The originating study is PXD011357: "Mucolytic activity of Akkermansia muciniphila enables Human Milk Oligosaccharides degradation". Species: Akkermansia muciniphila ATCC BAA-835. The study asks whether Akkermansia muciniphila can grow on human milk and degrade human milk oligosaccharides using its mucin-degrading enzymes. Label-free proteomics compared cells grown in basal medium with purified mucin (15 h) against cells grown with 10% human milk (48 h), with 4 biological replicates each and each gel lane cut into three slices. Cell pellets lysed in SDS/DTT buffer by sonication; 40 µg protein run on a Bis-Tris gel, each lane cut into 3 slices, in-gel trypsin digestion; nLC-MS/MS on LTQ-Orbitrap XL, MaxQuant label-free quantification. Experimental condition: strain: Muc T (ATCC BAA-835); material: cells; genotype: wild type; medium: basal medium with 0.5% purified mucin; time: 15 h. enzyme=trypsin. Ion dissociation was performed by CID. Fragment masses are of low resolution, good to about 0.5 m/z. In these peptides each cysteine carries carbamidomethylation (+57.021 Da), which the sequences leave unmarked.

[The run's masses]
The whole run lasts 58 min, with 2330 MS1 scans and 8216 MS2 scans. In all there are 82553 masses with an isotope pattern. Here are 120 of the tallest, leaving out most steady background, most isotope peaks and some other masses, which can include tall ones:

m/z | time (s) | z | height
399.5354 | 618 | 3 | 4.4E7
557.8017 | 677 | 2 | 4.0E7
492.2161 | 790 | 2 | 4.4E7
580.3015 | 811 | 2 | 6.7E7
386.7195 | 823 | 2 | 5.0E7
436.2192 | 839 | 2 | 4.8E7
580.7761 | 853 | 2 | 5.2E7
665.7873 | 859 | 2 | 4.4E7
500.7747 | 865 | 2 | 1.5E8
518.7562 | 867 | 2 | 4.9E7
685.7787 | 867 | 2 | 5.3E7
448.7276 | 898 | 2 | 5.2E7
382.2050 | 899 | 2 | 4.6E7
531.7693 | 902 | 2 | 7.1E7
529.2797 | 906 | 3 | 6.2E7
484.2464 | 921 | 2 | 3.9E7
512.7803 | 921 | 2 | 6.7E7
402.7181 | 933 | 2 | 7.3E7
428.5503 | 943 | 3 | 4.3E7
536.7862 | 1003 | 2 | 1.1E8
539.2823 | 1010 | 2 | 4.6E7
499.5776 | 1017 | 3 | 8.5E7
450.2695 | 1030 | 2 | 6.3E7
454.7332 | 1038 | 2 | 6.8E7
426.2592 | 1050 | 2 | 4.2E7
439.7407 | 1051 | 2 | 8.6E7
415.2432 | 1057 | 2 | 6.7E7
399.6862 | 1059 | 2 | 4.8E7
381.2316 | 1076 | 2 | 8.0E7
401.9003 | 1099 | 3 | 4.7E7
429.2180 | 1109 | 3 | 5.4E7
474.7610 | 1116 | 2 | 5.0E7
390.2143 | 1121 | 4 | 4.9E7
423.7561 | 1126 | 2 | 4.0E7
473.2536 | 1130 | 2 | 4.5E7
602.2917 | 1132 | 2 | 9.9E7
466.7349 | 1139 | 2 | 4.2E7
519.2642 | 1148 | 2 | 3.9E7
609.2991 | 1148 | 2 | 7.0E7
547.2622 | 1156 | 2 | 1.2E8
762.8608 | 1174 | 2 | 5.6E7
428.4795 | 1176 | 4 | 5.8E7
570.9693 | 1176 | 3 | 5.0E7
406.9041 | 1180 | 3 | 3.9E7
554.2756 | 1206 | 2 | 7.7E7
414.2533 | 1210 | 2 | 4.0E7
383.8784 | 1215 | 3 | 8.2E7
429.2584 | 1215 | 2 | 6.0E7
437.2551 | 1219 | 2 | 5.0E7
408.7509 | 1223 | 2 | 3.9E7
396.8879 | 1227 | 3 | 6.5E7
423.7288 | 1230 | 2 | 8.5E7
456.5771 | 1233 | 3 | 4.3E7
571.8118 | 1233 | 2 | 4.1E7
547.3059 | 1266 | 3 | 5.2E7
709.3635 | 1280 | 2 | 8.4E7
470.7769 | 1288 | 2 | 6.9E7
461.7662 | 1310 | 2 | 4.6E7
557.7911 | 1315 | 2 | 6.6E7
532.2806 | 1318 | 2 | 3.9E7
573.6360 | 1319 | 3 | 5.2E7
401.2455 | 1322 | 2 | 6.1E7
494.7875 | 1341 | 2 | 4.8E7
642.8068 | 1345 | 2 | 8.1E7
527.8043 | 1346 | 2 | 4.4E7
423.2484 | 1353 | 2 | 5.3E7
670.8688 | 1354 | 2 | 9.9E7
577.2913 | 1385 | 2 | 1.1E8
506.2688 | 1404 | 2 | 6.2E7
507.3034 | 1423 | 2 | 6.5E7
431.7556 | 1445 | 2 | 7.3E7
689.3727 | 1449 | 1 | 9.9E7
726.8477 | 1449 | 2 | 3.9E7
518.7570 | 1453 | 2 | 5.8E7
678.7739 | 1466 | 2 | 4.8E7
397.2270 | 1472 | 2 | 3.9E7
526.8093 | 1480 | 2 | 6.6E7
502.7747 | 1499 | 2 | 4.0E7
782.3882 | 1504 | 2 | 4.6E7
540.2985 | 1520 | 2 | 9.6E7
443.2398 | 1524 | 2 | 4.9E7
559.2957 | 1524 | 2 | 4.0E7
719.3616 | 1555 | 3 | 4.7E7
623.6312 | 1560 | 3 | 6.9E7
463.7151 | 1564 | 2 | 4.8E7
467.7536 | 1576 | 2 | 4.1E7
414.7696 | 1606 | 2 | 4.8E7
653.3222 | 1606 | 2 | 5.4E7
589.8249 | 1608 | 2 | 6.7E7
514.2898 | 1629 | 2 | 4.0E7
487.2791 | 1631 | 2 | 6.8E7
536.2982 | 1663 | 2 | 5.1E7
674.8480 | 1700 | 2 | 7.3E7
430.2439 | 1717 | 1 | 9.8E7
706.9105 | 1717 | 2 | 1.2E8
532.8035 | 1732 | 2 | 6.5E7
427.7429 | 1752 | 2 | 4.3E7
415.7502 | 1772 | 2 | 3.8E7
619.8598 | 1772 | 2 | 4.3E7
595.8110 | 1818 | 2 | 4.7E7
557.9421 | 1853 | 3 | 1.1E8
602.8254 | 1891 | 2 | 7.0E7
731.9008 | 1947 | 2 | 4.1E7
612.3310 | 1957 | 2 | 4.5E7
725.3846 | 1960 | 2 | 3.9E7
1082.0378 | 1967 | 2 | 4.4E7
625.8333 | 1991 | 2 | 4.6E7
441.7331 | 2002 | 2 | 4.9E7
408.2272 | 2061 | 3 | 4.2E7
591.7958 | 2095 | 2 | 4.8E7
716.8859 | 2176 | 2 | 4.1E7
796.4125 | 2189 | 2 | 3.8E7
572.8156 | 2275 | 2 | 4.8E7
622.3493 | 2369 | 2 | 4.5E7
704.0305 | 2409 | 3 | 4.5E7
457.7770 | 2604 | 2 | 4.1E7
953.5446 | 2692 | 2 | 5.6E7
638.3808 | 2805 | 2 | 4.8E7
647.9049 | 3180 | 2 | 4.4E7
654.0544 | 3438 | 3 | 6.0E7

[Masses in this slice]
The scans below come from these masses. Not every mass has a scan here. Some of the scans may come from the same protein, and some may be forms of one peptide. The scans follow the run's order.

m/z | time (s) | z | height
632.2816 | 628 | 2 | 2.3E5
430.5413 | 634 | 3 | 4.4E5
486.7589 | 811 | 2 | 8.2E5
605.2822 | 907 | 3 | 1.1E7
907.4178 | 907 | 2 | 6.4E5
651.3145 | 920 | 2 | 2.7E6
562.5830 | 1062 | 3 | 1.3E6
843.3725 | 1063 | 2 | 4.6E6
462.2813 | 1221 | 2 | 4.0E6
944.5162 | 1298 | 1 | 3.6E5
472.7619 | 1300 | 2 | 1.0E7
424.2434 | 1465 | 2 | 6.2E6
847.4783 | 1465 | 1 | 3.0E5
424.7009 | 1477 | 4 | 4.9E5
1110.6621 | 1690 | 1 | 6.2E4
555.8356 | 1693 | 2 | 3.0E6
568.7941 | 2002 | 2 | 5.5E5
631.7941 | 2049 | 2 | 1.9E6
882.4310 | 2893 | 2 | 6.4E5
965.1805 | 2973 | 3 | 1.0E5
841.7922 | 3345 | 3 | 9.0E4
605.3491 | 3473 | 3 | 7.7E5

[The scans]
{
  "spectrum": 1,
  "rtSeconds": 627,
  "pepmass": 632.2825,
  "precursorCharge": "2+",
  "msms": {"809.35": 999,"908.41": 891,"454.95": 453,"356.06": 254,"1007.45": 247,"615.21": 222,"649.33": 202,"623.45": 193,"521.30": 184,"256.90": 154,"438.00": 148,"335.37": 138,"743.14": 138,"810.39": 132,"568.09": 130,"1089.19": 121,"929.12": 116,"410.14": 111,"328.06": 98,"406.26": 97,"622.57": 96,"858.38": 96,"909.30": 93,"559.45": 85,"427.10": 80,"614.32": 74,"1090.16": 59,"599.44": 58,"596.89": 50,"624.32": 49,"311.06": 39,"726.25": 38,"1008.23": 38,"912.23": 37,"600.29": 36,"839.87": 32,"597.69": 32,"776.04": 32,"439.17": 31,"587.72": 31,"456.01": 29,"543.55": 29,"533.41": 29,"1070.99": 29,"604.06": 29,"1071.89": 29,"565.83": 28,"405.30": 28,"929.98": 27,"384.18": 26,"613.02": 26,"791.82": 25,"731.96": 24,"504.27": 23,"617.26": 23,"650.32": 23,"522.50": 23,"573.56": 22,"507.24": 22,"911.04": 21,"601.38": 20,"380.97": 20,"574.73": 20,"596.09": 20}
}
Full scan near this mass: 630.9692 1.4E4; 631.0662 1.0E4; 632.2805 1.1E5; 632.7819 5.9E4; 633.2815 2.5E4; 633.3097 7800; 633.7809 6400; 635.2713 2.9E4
Candidate: AGQVVCQDACR 0.99
Protein: Small ribosomal subunit protein uS11 (rpsK, B2UNG4)
What each peak is: 256.90: b3, 328.06: a4, 335.37: y2, 356.06: b4, 405.30: y6++, 406.26: y3, 454.95: y7++, 521.30: y4, 559.45: y9-H2O++, 596.89: y10++, 615.21: b6, 623.45: precursor-H2O++, 649.33: y5, 650.32: y5 13C, 726.25: b7-NH3, 743.14: b7, 809.35: y6, 810.39: y6 13C, 858.38: b8, 908.41: y7, 909.30: y7 13C, 1007.45: y8

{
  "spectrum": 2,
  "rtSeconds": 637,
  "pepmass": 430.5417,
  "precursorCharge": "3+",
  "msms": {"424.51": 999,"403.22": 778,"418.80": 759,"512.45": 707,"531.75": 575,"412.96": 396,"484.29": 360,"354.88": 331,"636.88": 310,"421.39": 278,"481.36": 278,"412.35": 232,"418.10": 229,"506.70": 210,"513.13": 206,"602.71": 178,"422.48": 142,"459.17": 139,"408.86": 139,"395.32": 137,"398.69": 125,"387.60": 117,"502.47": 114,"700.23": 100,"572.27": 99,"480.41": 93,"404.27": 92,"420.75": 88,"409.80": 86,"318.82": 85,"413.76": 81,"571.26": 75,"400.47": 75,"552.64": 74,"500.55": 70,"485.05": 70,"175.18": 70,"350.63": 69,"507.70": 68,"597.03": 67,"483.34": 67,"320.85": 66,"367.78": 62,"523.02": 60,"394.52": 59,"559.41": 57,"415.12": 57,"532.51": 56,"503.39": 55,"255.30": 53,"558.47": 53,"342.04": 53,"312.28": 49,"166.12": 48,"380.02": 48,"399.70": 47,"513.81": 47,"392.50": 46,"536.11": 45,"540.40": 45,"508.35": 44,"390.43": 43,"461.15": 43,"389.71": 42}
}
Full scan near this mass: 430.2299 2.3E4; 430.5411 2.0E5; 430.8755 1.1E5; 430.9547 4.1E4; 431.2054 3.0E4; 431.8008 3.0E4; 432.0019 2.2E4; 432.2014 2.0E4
Candidate: QVTTCQLHM(+15.99)R 0.98
Protein: 4Fe-4S ferredoxin iron-sulfur binding domain protein (Amuc_0984, B2UQS8)
What each peak is: 175.18: y1, 354.88: y8+++, 424.51: precursor-H2O+++, 459.17: y3, 481.36: y7++, 531.75: y8++, 572.27: y4, 700.23: y5

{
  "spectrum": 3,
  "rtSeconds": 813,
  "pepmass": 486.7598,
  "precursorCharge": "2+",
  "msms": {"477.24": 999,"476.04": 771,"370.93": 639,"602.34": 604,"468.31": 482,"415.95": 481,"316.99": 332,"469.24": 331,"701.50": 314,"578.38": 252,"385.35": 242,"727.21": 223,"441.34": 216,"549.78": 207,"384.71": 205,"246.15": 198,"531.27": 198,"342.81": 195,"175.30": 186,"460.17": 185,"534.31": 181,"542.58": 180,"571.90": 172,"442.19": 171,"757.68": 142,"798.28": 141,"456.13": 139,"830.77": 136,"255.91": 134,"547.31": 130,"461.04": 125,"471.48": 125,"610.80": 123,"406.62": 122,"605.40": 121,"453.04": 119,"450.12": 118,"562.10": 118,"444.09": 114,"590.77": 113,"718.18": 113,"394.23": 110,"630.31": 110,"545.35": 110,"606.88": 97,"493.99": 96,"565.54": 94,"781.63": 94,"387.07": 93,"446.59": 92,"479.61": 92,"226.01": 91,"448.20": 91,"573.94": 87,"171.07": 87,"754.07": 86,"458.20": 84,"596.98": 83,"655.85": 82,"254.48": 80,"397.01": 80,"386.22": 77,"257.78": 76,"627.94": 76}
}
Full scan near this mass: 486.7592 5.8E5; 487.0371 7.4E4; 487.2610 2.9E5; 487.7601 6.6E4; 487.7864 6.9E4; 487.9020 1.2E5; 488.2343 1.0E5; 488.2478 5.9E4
Candidate: AAEVADVAAR 0.99
Protein: AsmA-like C-terminal domain-containing protein (Amuc_1323, B2UKM4)
What each peak is: 246.15: y2, 316.99: y3, 370.93: b4, 415.95: y8++ or y4, 531.27: y5, 602.34: y6, 701.50: y7, 727.21: b8, 798.28: b9

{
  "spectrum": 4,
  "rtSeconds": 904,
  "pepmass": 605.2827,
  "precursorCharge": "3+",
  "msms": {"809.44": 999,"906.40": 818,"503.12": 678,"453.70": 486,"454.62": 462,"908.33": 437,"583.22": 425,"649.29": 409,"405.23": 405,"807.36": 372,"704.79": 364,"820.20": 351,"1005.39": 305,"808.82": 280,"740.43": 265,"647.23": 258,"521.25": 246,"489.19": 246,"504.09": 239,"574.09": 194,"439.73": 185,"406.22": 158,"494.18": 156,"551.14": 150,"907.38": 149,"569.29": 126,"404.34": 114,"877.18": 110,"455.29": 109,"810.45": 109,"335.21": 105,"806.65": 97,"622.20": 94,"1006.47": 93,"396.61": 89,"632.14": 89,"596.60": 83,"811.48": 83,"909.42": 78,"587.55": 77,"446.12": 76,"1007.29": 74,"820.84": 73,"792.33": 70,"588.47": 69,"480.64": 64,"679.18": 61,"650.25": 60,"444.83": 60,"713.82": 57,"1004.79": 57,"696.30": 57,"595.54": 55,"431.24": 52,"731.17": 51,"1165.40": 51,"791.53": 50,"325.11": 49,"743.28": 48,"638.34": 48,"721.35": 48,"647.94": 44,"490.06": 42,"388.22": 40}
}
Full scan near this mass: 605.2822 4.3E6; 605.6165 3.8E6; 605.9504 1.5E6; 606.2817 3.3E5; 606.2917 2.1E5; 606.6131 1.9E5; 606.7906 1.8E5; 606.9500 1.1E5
Against scan 1, the neutral mass is about 550.28 Da heavier. Shared peaks include that scan's y2, y4, y5, y6, y6++, y7 and y10++. Moved by the same mass: scan 1's b3 to 807.36 (b8 here), b4 to 906.40 (b9 here), b6 to 1165.40 (b11 here).
Candidate: KSTAYAGQVVCQDACR 0.99
Protein: Small ribosomal subunit protein uS11 (rpsK, B2UNG4)
What each peak is: 325.11: y5++, 335.21: y2, 388.22: b4, 404.34: b8++, 405.23: y6++, 444.83: b9-H2O++, 453.70: b9++, 503.12: b10++, 521.25: y4, 551.14: b5, 583.22: b11++, 596.60: y10++, 622.20: b6, 632.14: y11++ or y5-NH3, 638.34: b12-H2O++, 647.23: b12++, 649.29: y5, 650.25: y5 13C, 679.18: b7, 704.79: b13++, 713.82: y12++, 740.43: b14++ or y13-H2O++, 792.33: y6-NH3, 807.36: b8, 809.44: y6, 810.45: y6 13C, 820.20: b15++, 906.40: b9, 907.38: b9 13C, 908.33: y7, 909.42: y7 13C, 1005.39: b10, 1006.47: b10 13C, 1165.40: b11

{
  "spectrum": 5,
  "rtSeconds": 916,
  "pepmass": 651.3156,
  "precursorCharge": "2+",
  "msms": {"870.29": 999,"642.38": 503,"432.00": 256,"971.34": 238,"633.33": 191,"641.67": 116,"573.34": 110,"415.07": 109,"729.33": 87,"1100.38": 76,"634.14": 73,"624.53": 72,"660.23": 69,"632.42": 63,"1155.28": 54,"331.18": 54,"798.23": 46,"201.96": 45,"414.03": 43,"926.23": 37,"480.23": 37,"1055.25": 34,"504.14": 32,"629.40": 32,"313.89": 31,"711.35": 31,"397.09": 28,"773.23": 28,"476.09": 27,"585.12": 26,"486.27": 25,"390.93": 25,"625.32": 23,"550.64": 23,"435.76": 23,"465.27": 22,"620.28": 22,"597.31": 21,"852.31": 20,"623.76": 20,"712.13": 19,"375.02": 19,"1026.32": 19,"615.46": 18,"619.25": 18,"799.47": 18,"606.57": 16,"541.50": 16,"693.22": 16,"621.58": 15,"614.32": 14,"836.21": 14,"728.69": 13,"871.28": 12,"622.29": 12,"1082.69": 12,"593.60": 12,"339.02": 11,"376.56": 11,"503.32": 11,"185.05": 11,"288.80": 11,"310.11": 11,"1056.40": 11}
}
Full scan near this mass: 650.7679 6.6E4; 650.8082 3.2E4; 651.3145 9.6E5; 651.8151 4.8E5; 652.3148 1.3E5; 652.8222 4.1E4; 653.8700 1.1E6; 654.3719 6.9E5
Candidate: SNETPLSPEAEK 0.99
Protein: Protein RecA (recA, B2UPW5)
What each peak is: 201.96: b2, 313.89: b3-NH3, 414.03: b4-H2O, 415.07: b4-NH3, 432.00: b4, 435.76: y8++, 476.09: y4, 486.27: y9++, 550.64: y10++, 573.34: y5, 642.38: precursor-H2O++, 660.23: y6, 711.35: b7-H2O, 729.33: b7, 773.23: y7, 798.23: a8, 870.29: y8, 871.28: y8 13C, 971.34: y9, 1100.38: y10, 1155.28: b11

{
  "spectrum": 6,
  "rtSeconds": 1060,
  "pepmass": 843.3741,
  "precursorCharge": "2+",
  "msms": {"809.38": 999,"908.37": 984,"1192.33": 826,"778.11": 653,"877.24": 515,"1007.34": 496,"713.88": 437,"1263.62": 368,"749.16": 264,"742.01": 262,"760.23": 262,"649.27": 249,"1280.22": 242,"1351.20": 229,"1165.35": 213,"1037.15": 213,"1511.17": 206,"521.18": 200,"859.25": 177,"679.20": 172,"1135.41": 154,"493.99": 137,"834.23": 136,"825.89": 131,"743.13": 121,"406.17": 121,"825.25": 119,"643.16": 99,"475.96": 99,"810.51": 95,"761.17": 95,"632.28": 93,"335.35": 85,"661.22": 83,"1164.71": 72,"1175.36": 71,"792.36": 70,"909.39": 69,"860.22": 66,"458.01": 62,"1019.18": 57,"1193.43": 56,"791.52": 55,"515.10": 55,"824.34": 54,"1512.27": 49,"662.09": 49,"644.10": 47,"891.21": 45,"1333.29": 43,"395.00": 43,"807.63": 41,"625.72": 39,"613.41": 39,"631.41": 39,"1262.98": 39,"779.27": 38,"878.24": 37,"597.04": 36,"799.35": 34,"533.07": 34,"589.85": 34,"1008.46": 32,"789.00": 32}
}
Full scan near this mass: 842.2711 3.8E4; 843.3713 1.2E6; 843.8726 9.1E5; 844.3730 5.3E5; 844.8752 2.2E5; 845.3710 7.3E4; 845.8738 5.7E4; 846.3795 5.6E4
Compared with scan 4, the neutral mass is about 128.09 Da lighter. Shared peaks include scan 4's y4, y5, y6, y7 and y12++. Moved by the same mass: scan 4's b6 to 493.99 (b5 here), b8 to 679.20 (b7 here), b9 to 778.11 (b8 here), b10 to 877.24 (b9 here), b11 to 1037.15 (b10 here).
Candidate: STAYAGQVVCQDACR 0.99
Protein: Small ribosomal subunit protein uS11 (rpsK, B2UNG4)
What each peak is: 395.00: a4, 406.17: y3, 475.96: b5-H2O, 493.99: b5, 521.18: y4, 533.07: b6-H2O, 632.28: y11++, 649.27: y5, 661.22: b7-H2O, 679.20: b7, 713.88: y12++, 749.16: y13++, 760.23: b8-H2O, 778.11: b8, 779.27: b8 13C, 809.38: y6, 810.51: y6 13C, 834.23: precursor-H2O++, 859.25: b9-H2O, 877.24: b9, 878.24: b9 13C, 891.21: y7-NH3, 908.37: y7, 909.39: y7 13C, 1007.34: y8, 1008.46: y8 13C, 1019.18: b10-H2O, 1037.15: b10, 1135.41: y9, 1165.35: b11, 1175.36: y10-NH3, 1192.33: y10, 1193.43: y10 13C, 1263.62: y11, 1280.22: b12, 1333.29: b13-H2O, 1351.20: b13

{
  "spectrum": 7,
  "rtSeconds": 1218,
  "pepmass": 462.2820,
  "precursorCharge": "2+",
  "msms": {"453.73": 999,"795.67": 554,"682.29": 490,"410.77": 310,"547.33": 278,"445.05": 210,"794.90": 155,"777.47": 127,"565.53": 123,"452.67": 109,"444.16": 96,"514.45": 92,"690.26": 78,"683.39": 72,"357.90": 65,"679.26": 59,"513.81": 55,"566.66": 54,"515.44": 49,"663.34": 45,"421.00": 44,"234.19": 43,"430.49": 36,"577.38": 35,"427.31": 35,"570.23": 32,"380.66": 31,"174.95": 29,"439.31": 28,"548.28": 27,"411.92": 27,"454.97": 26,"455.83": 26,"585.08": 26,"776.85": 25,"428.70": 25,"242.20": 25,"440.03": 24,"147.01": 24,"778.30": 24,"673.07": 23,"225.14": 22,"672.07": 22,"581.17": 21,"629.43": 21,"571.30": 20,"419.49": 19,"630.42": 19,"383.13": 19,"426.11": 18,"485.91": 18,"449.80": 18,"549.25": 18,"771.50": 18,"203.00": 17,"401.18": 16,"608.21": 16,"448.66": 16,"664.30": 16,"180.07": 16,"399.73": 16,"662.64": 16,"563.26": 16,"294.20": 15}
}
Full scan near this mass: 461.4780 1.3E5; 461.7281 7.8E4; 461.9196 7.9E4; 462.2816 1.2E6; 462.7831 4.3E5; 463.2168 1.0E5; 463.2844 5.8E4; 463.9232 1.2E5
Candidate: KLTSFISK 0.99
Protein: Protein RecA (recA, B2UPW5)
What each peak is: 147.01: y1, 225.14: b2-NH3, 234.19: y2, 242.20: b2, 430.49: b4, 453.73: precursor-H2O++, 577.38: b5, 682.29: y6, 683.39: y6 13C, 777.47: b7, 778.30: b7 13C, 795.67: y7

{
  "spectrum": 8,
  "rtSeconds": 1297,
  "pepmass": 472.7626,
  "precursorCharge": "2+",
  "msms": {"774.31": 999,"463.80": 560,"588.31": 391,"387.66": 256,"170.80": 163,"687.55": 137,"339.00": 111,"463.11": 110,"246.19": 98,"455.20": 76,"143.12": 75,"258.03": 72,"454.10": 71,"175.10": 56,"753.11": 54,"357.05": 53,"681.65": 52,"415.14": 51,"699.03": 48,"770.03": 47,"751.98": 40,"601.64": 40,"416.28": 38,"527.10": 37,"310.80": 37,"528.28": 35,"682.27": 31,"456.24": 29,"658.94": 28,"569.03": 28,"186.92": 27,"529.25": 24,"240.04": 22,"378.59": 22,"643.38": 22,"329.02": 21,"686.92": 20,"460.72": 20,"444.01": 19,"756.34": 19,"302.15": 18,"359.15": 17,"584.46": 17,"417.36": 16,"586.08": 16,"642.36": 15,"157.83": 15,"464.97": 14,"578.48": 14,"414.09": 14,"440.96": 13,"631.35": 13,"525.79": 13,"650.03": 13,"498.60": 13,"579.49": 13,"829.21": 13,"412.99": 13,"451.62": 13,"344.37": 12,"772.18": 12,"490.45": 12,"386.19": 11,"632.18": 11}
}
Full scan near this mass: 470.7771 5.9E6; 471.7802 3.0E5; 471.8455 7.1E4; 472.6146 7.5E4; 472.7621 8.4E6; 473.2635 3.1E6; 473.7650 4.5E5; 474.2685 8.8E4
Candidate: GISVDNIAR 0.99
Protein: 4Fe-4S ferredoxin iron-sulfur binding domain protein (Amuc_0984, B2UQS8)
What each peak is: 143.12: a2, 170.80: b2, 175.10: y1, 240.04: b3-H2O, 246.19: y2, 258.03: b3, 339.00: b4-H2O, 357.05: b4, 387.66: y7++, 454.10: b5-H2O, 463.80: precursor-H2O++, 569.03: b6-NH3, 588.31: y5, 682.27: b7-NH3, 687.55: y6, 774.31: y7

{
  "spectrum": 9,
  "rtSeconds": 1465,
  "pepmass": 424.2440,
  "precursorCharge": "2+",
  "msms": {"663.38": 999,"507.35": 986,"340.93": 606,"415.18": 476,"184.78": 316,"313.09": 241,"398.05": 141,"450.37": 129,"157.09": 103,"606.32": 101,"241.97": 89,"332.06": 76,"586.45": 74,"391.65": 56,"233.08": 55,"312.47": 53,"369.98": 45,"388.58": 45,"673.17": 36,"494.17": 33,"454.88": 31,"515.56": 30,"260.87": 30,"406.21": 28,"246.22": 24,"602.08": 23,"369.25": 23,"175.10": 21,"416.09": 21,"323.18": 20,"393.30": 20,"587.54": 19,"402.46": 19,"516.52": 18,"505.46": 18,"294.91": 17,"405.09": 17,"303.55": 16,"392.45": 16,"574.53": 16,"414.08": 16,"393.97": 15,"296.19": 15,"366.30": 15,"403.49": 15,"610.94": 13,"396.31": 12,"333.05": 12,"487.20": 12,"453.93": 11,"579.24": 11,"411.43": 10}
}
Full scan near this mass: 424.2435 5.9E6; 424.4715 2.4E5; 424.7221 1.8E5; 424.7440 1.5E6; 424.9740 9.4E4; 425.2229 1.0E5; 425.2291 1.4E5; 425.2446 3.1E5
Candidate: ALGVGGFAR 0.99
Protein: Protein RecA (recA, B2UPW5)
What each peak is: 157.09: a2, 175.10: y1, 184.78: b2, 241.97: b3, 313.09: a4, 323.18: b4-H2O, 332.06: y7++, 340.93: b4, 388.58: y8++, 398.05: b5, 415.18: precursor-H2O++, 450.37: y4, 507.35: y5, 602.08: b7, 606.32: y6, 663.38: y7, 673.17: b8

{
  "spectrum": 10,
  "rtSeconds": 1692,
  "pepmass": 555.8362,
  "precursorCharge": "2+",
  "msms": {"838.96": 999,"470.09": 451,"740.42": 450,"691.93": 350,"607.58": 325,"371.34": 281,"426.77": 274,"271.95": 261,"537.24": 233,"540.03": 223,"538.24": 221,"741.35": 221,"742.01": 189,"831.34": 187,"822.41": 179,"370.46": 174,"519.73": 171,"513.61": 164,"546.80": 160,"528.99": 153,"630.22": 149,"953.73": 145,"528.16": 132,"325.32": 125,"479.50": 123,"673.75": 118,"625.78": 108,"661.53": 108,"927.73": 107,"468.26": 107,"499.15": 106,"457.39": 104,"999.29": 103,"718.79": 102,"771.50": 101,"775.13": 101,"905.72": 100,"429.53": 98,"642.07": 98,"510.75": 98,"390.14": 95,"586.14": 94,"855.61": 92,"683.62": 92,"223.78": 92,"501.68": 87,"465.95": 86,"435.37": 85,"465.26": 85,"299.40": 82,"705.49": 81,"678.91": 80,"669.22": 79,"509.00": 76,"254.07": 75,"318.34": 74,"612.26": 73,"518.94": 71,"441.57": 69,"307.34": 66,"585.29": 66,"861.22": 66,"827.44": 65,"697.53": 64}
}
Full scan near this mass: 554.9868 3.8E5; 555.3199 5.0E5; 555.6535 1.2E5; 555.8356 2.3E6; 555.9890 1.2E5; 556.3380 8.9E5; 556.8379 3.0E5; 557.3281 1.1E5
Candidate: GIISQQLVPR 0.90
Protein: Twitching motility protein (Amuc_0165, B2ULW5)
What each peak is: 254.07: y2-H2O, 371.34: y3 or b4, 499.15: b5, 546.80: precursor-H2O++, 612.26: y5, 740.42: y6, 741.35: y6 13C, 822.41: b8-NH3, 827.44: y7

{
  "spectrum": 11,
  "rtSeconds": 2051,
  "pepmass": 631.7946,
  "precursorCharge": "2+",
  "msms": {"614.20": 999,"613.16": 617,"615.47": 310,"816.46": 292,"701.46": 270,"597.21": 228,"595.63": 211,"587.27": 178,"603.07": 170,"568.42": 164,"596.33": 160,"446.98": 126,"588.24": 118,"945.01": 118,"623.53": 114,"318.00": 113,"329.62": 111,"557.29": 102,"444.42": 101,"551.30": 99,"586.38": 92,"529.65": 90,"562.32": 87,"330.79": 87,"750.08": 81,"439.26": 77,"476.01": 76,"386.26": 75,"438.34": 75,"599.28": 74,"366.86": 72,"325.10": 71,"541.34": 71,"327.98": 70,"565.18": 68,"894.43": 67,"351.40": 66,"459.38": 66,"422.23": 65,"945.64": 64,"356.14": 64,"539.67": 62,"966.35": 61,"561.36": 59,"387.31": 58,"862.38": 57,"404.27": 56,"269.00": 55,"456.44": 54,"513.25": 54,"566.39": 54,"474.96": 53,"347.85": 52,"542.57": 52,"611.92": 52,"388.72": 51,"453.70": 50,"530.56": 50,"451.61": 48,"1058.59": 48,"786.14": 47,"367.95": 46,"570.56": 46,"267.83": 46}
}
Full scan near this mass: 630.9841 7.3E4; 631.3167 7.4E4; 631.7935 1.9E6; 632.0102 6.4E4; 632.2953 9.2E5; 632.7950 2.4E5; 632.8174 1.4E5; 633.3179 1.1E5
Candidate: GFLEDPEWNR 0.99
Protein: Twitching motility protein (Amuc_0165, B2ULW5)
What each peak is: 318.00: b3, 446.98: b4, 529.65: y8++, 562.32: b5, 587.27: y4-NH3, 701.46: y5, 816.46: y6, 1058.59: y8

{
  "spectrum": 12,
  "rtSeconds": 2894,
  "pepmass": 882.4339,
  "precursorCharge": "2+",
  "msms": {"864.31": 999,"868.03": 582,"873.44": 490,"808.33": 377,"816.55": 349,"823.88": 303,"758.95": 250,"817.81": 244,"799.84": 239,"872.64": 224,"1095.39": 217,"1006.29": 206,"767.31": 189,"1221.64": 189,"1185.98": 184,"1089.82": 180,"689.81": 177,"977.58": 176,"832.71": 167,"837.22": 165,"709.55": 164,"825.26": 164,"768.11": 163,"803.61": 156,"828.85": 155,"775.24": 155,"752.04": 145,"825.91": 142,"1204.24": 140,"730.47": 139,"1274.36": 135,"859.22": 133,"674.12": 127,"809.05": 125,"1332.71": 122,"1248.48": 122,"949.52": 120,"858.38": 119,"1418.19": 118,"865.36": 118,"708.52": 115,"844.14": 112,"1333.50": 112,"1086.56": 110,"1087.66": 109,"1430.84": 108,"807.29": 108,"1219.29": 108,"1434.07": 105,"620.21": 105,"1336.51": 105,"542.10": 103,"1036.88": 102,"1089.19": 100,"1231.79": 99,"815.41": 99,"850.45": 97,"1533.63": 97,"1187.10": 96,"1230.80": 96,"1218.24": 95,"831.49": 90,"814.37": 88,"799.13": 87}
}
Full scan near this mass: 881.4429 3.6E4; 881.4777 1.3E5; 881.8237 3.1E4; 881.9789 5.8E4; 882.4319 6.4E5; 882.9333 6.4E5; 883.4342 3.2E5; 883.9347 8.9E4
Candidate: no confident match

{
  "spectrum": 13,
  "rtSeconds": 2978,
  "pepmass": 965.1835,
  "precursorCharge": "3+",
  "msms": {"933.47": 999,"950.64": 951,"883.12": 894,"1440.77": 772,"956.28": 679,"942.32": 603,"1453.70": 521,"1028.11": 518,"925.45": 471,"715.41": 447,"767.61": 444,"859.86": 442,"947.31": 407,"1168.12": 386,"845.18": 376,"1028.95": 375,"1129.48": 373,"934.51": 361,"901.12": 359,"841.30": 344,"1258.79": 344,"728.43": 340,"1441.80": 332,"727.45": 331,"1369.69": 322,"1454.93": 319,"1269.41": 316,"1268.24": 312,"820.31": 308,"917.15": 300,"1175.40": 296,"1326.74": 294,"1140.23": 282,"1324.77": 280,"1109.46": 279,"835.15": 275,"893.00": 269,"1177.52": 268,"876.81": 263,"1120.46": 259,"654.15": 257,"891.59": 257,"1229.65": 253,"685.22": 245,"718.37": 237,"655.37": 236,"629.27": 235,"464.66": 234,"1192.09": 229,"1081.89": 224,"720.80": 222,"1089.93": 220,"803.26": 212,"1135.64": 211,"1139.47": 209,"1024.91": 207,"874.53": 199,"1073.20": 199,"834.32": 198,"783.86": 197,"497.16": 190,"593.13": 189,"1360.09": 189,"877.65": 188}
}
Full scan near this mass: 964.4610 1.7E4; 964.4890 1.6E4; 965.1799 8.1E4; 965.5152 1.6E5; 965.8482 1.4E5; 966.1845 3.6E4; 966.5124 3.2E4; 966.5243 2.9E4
Candidate: RFGQLLPIWEEAPNLTPQDTEVLAR 0.90
Protein: Twitching motility protein (Amuc_0165, B2ULW5)
What each peak is: 685.22: b11++, 715.41: b6, 718.37: y13-H2O++, 720.80: b12++, 727.45: y13++, 803.26: y7, 883.12: b15++, 925.45: b8, 933.47: b16++, 1089.93: y19++, 1129.48: y10, 1268.24: b22++, 1324.77: b23++, 1360.09: b24++ or y24-H2O++, 1369.69: b11, 1440.77: b12, 1441.80: b12 13C, 1453.70: y13

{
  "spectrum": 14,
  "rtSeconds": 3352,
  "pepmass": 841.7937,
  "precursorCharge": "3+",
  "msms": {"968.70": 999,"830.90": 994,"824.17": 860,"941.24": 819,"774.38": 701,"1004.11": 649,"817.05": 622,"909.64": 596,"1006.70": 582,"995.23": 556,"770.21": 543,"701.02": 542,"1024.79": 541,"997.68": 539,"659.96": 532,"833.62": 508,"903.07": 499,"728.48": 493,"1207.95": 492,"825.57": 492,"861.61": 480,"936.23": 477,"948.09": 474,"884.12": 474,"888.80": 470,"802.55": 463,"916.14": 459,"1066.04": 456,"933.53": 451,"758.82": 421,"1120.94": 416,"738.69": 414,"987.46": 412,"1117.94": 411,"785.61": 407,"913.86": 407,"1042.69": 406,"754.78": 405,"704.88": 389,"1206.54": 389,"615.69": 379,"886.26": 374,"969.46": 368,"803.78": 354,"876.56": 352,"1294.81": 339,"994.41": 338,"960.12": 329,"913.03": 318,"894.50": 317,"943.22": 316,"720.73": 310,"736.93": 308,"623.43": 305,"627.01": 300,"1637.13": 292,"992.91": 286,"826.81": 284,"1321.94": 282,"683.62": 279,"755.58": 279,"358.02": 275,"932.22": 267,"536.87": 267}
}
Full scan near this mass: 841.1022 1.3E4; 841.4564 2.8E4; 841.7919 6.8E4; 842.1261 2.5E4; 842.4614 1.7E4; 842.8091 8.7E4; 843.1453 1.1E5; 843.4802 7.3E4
Candidate: not identified

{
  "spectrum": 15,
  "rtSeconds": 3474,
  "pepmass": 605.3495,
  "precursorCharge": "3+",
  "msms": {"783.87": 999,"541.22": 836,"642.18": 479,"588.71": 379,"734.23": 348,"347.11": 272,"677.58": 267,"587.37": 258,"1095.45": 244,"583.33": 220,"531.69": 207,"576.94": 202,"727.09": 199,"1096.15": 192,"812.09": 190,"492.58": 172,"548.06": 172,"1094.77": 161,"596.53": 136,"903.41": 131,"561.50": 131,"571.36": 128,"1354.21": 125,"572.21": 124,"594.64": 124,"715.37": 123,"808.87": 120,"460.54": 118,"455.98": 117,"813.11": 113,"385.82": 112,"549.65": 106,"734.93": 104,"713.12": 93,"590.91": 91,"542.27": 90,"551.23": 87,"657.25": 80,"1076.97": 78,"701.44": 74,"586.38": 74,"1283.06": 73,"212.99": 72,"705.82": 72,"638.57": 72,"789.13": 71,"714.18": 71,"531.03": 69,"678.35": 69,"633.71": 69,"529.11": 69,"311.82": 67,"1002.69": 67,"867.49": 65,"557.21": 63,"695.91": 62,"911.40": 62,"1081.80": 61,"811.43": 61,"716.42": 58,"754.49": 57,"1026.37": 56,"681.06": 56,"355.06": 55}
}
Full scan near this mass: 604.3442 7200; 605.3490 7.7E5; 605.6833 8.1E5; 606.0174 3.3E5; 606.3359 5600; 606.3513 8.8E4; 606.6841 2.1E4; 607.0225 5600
Candidate: SNAIDVIVVDSVAALVTK 0.99
Protein: Protein RecA (recA, B2UPW5)
What each peak is: 347.11: y3, 455.98: b9++, 551.23: y11++, 557.21: b11++, 583.33: b6-NH3, 642.18: b13++, 657.25: y13++, 677.58: b14++, 701.44: y7, 705.82: y14-H2O++, 713.12: b7, 715.37: y14++, 734.23: b15++, 783.87: b16++, 903.41: y9, 911.40: b9, 1002.69: y10, 1026.37: b10, 1095.45: b11-H2O

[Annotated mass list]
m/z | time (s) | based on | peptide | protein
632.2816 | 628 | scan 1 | AGQVVCQDACR | rpsK
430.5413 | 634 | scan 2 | QVTTCQLHM(+15.99)R | 4Fe-4S ferredoxin iron-sulfur binding domain protein (B2UQS8)
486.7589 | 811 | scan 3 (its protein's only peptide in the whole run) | AAEVADVAAR | AsmA-like C-terminal domain-containing protein (B2UKM4) (rests on one peptide)
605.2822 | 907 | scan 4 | KSTAYAGQVVCQDACR | rpsK
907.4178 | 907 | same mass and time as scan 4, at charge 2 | KSTAYAGQVVCQDACR | rpsK
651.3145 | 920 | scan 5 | SNETPLSPEAEK | recA
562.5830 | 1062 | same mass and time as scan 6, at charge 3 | STAYAGQVVCQDACR | rpsK
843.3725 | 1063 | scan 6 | STAYAGQVVCQDACR | rpsK
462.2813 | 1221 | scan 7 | KLTSFISK | recA
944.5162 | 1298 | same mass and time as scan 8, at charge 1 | GISVDNIAR | 4Fe-4S ferredoxin iron-sulfur binding domain protein (B2UQS8)
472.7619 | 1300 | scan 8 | GISVDNIAR | 4Fe-4S ferredoxin iron-sulfur binding domain protein (B2UQS8)
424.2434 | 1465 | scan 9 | ALGVGGFAR | recA
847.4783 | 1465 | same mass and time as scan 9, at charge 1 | ALGVGGFAR | recA
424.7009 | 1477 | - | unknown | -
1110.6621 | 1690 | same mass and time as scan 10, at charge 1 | GIISQQLVPR | Twitching motility protein (B2ULW5)
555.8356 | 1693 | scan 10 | GIISQQLVPR | Twitching motility protein (B2ULW5)
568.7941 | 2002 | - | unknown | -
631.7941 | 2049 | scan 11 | GFLEDPEWNR | Twitching motility protein (B2ULW5)
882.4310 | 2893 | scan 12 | unknown | -
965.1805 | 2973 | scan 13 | RFGQLLPIWEEAPNLTPQDTEVLAR | Twitching motility protein (B2ULW5)
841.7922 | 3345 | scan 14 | unknown | -
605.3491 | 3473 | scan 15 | SNAIDVIVVDSVAALVTK | recA

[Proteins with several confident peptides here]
- Scans 1, 4 and 6: 3 peptides of Small ribosomal subunit protein uS11 (rpsK, B2UNG4). These scans cover residues 111-126 of its 183 residues.
- Scans 2 and 8: 2 peptides of 4Fe-4S ferredoxin iron-sulfur binding domain protein (Amuc_0984, B2UQS8). These scans cover residues 84-93 and 231-239 of its 255 residues.
- Scans 5, 7, 9 and 15: 4 peptides of Protein RecA (recA, B2UPW5). These scans cover residues 2-13, 62-70, 147-164 and 189-196 of its 346 residues.
- Scans 10, 11 and 13: 3 peptides of Twitching motility protein (Amuc_0165, B2ULW5). These scans cover residues 36-70 and 270-279 of its 360 residues.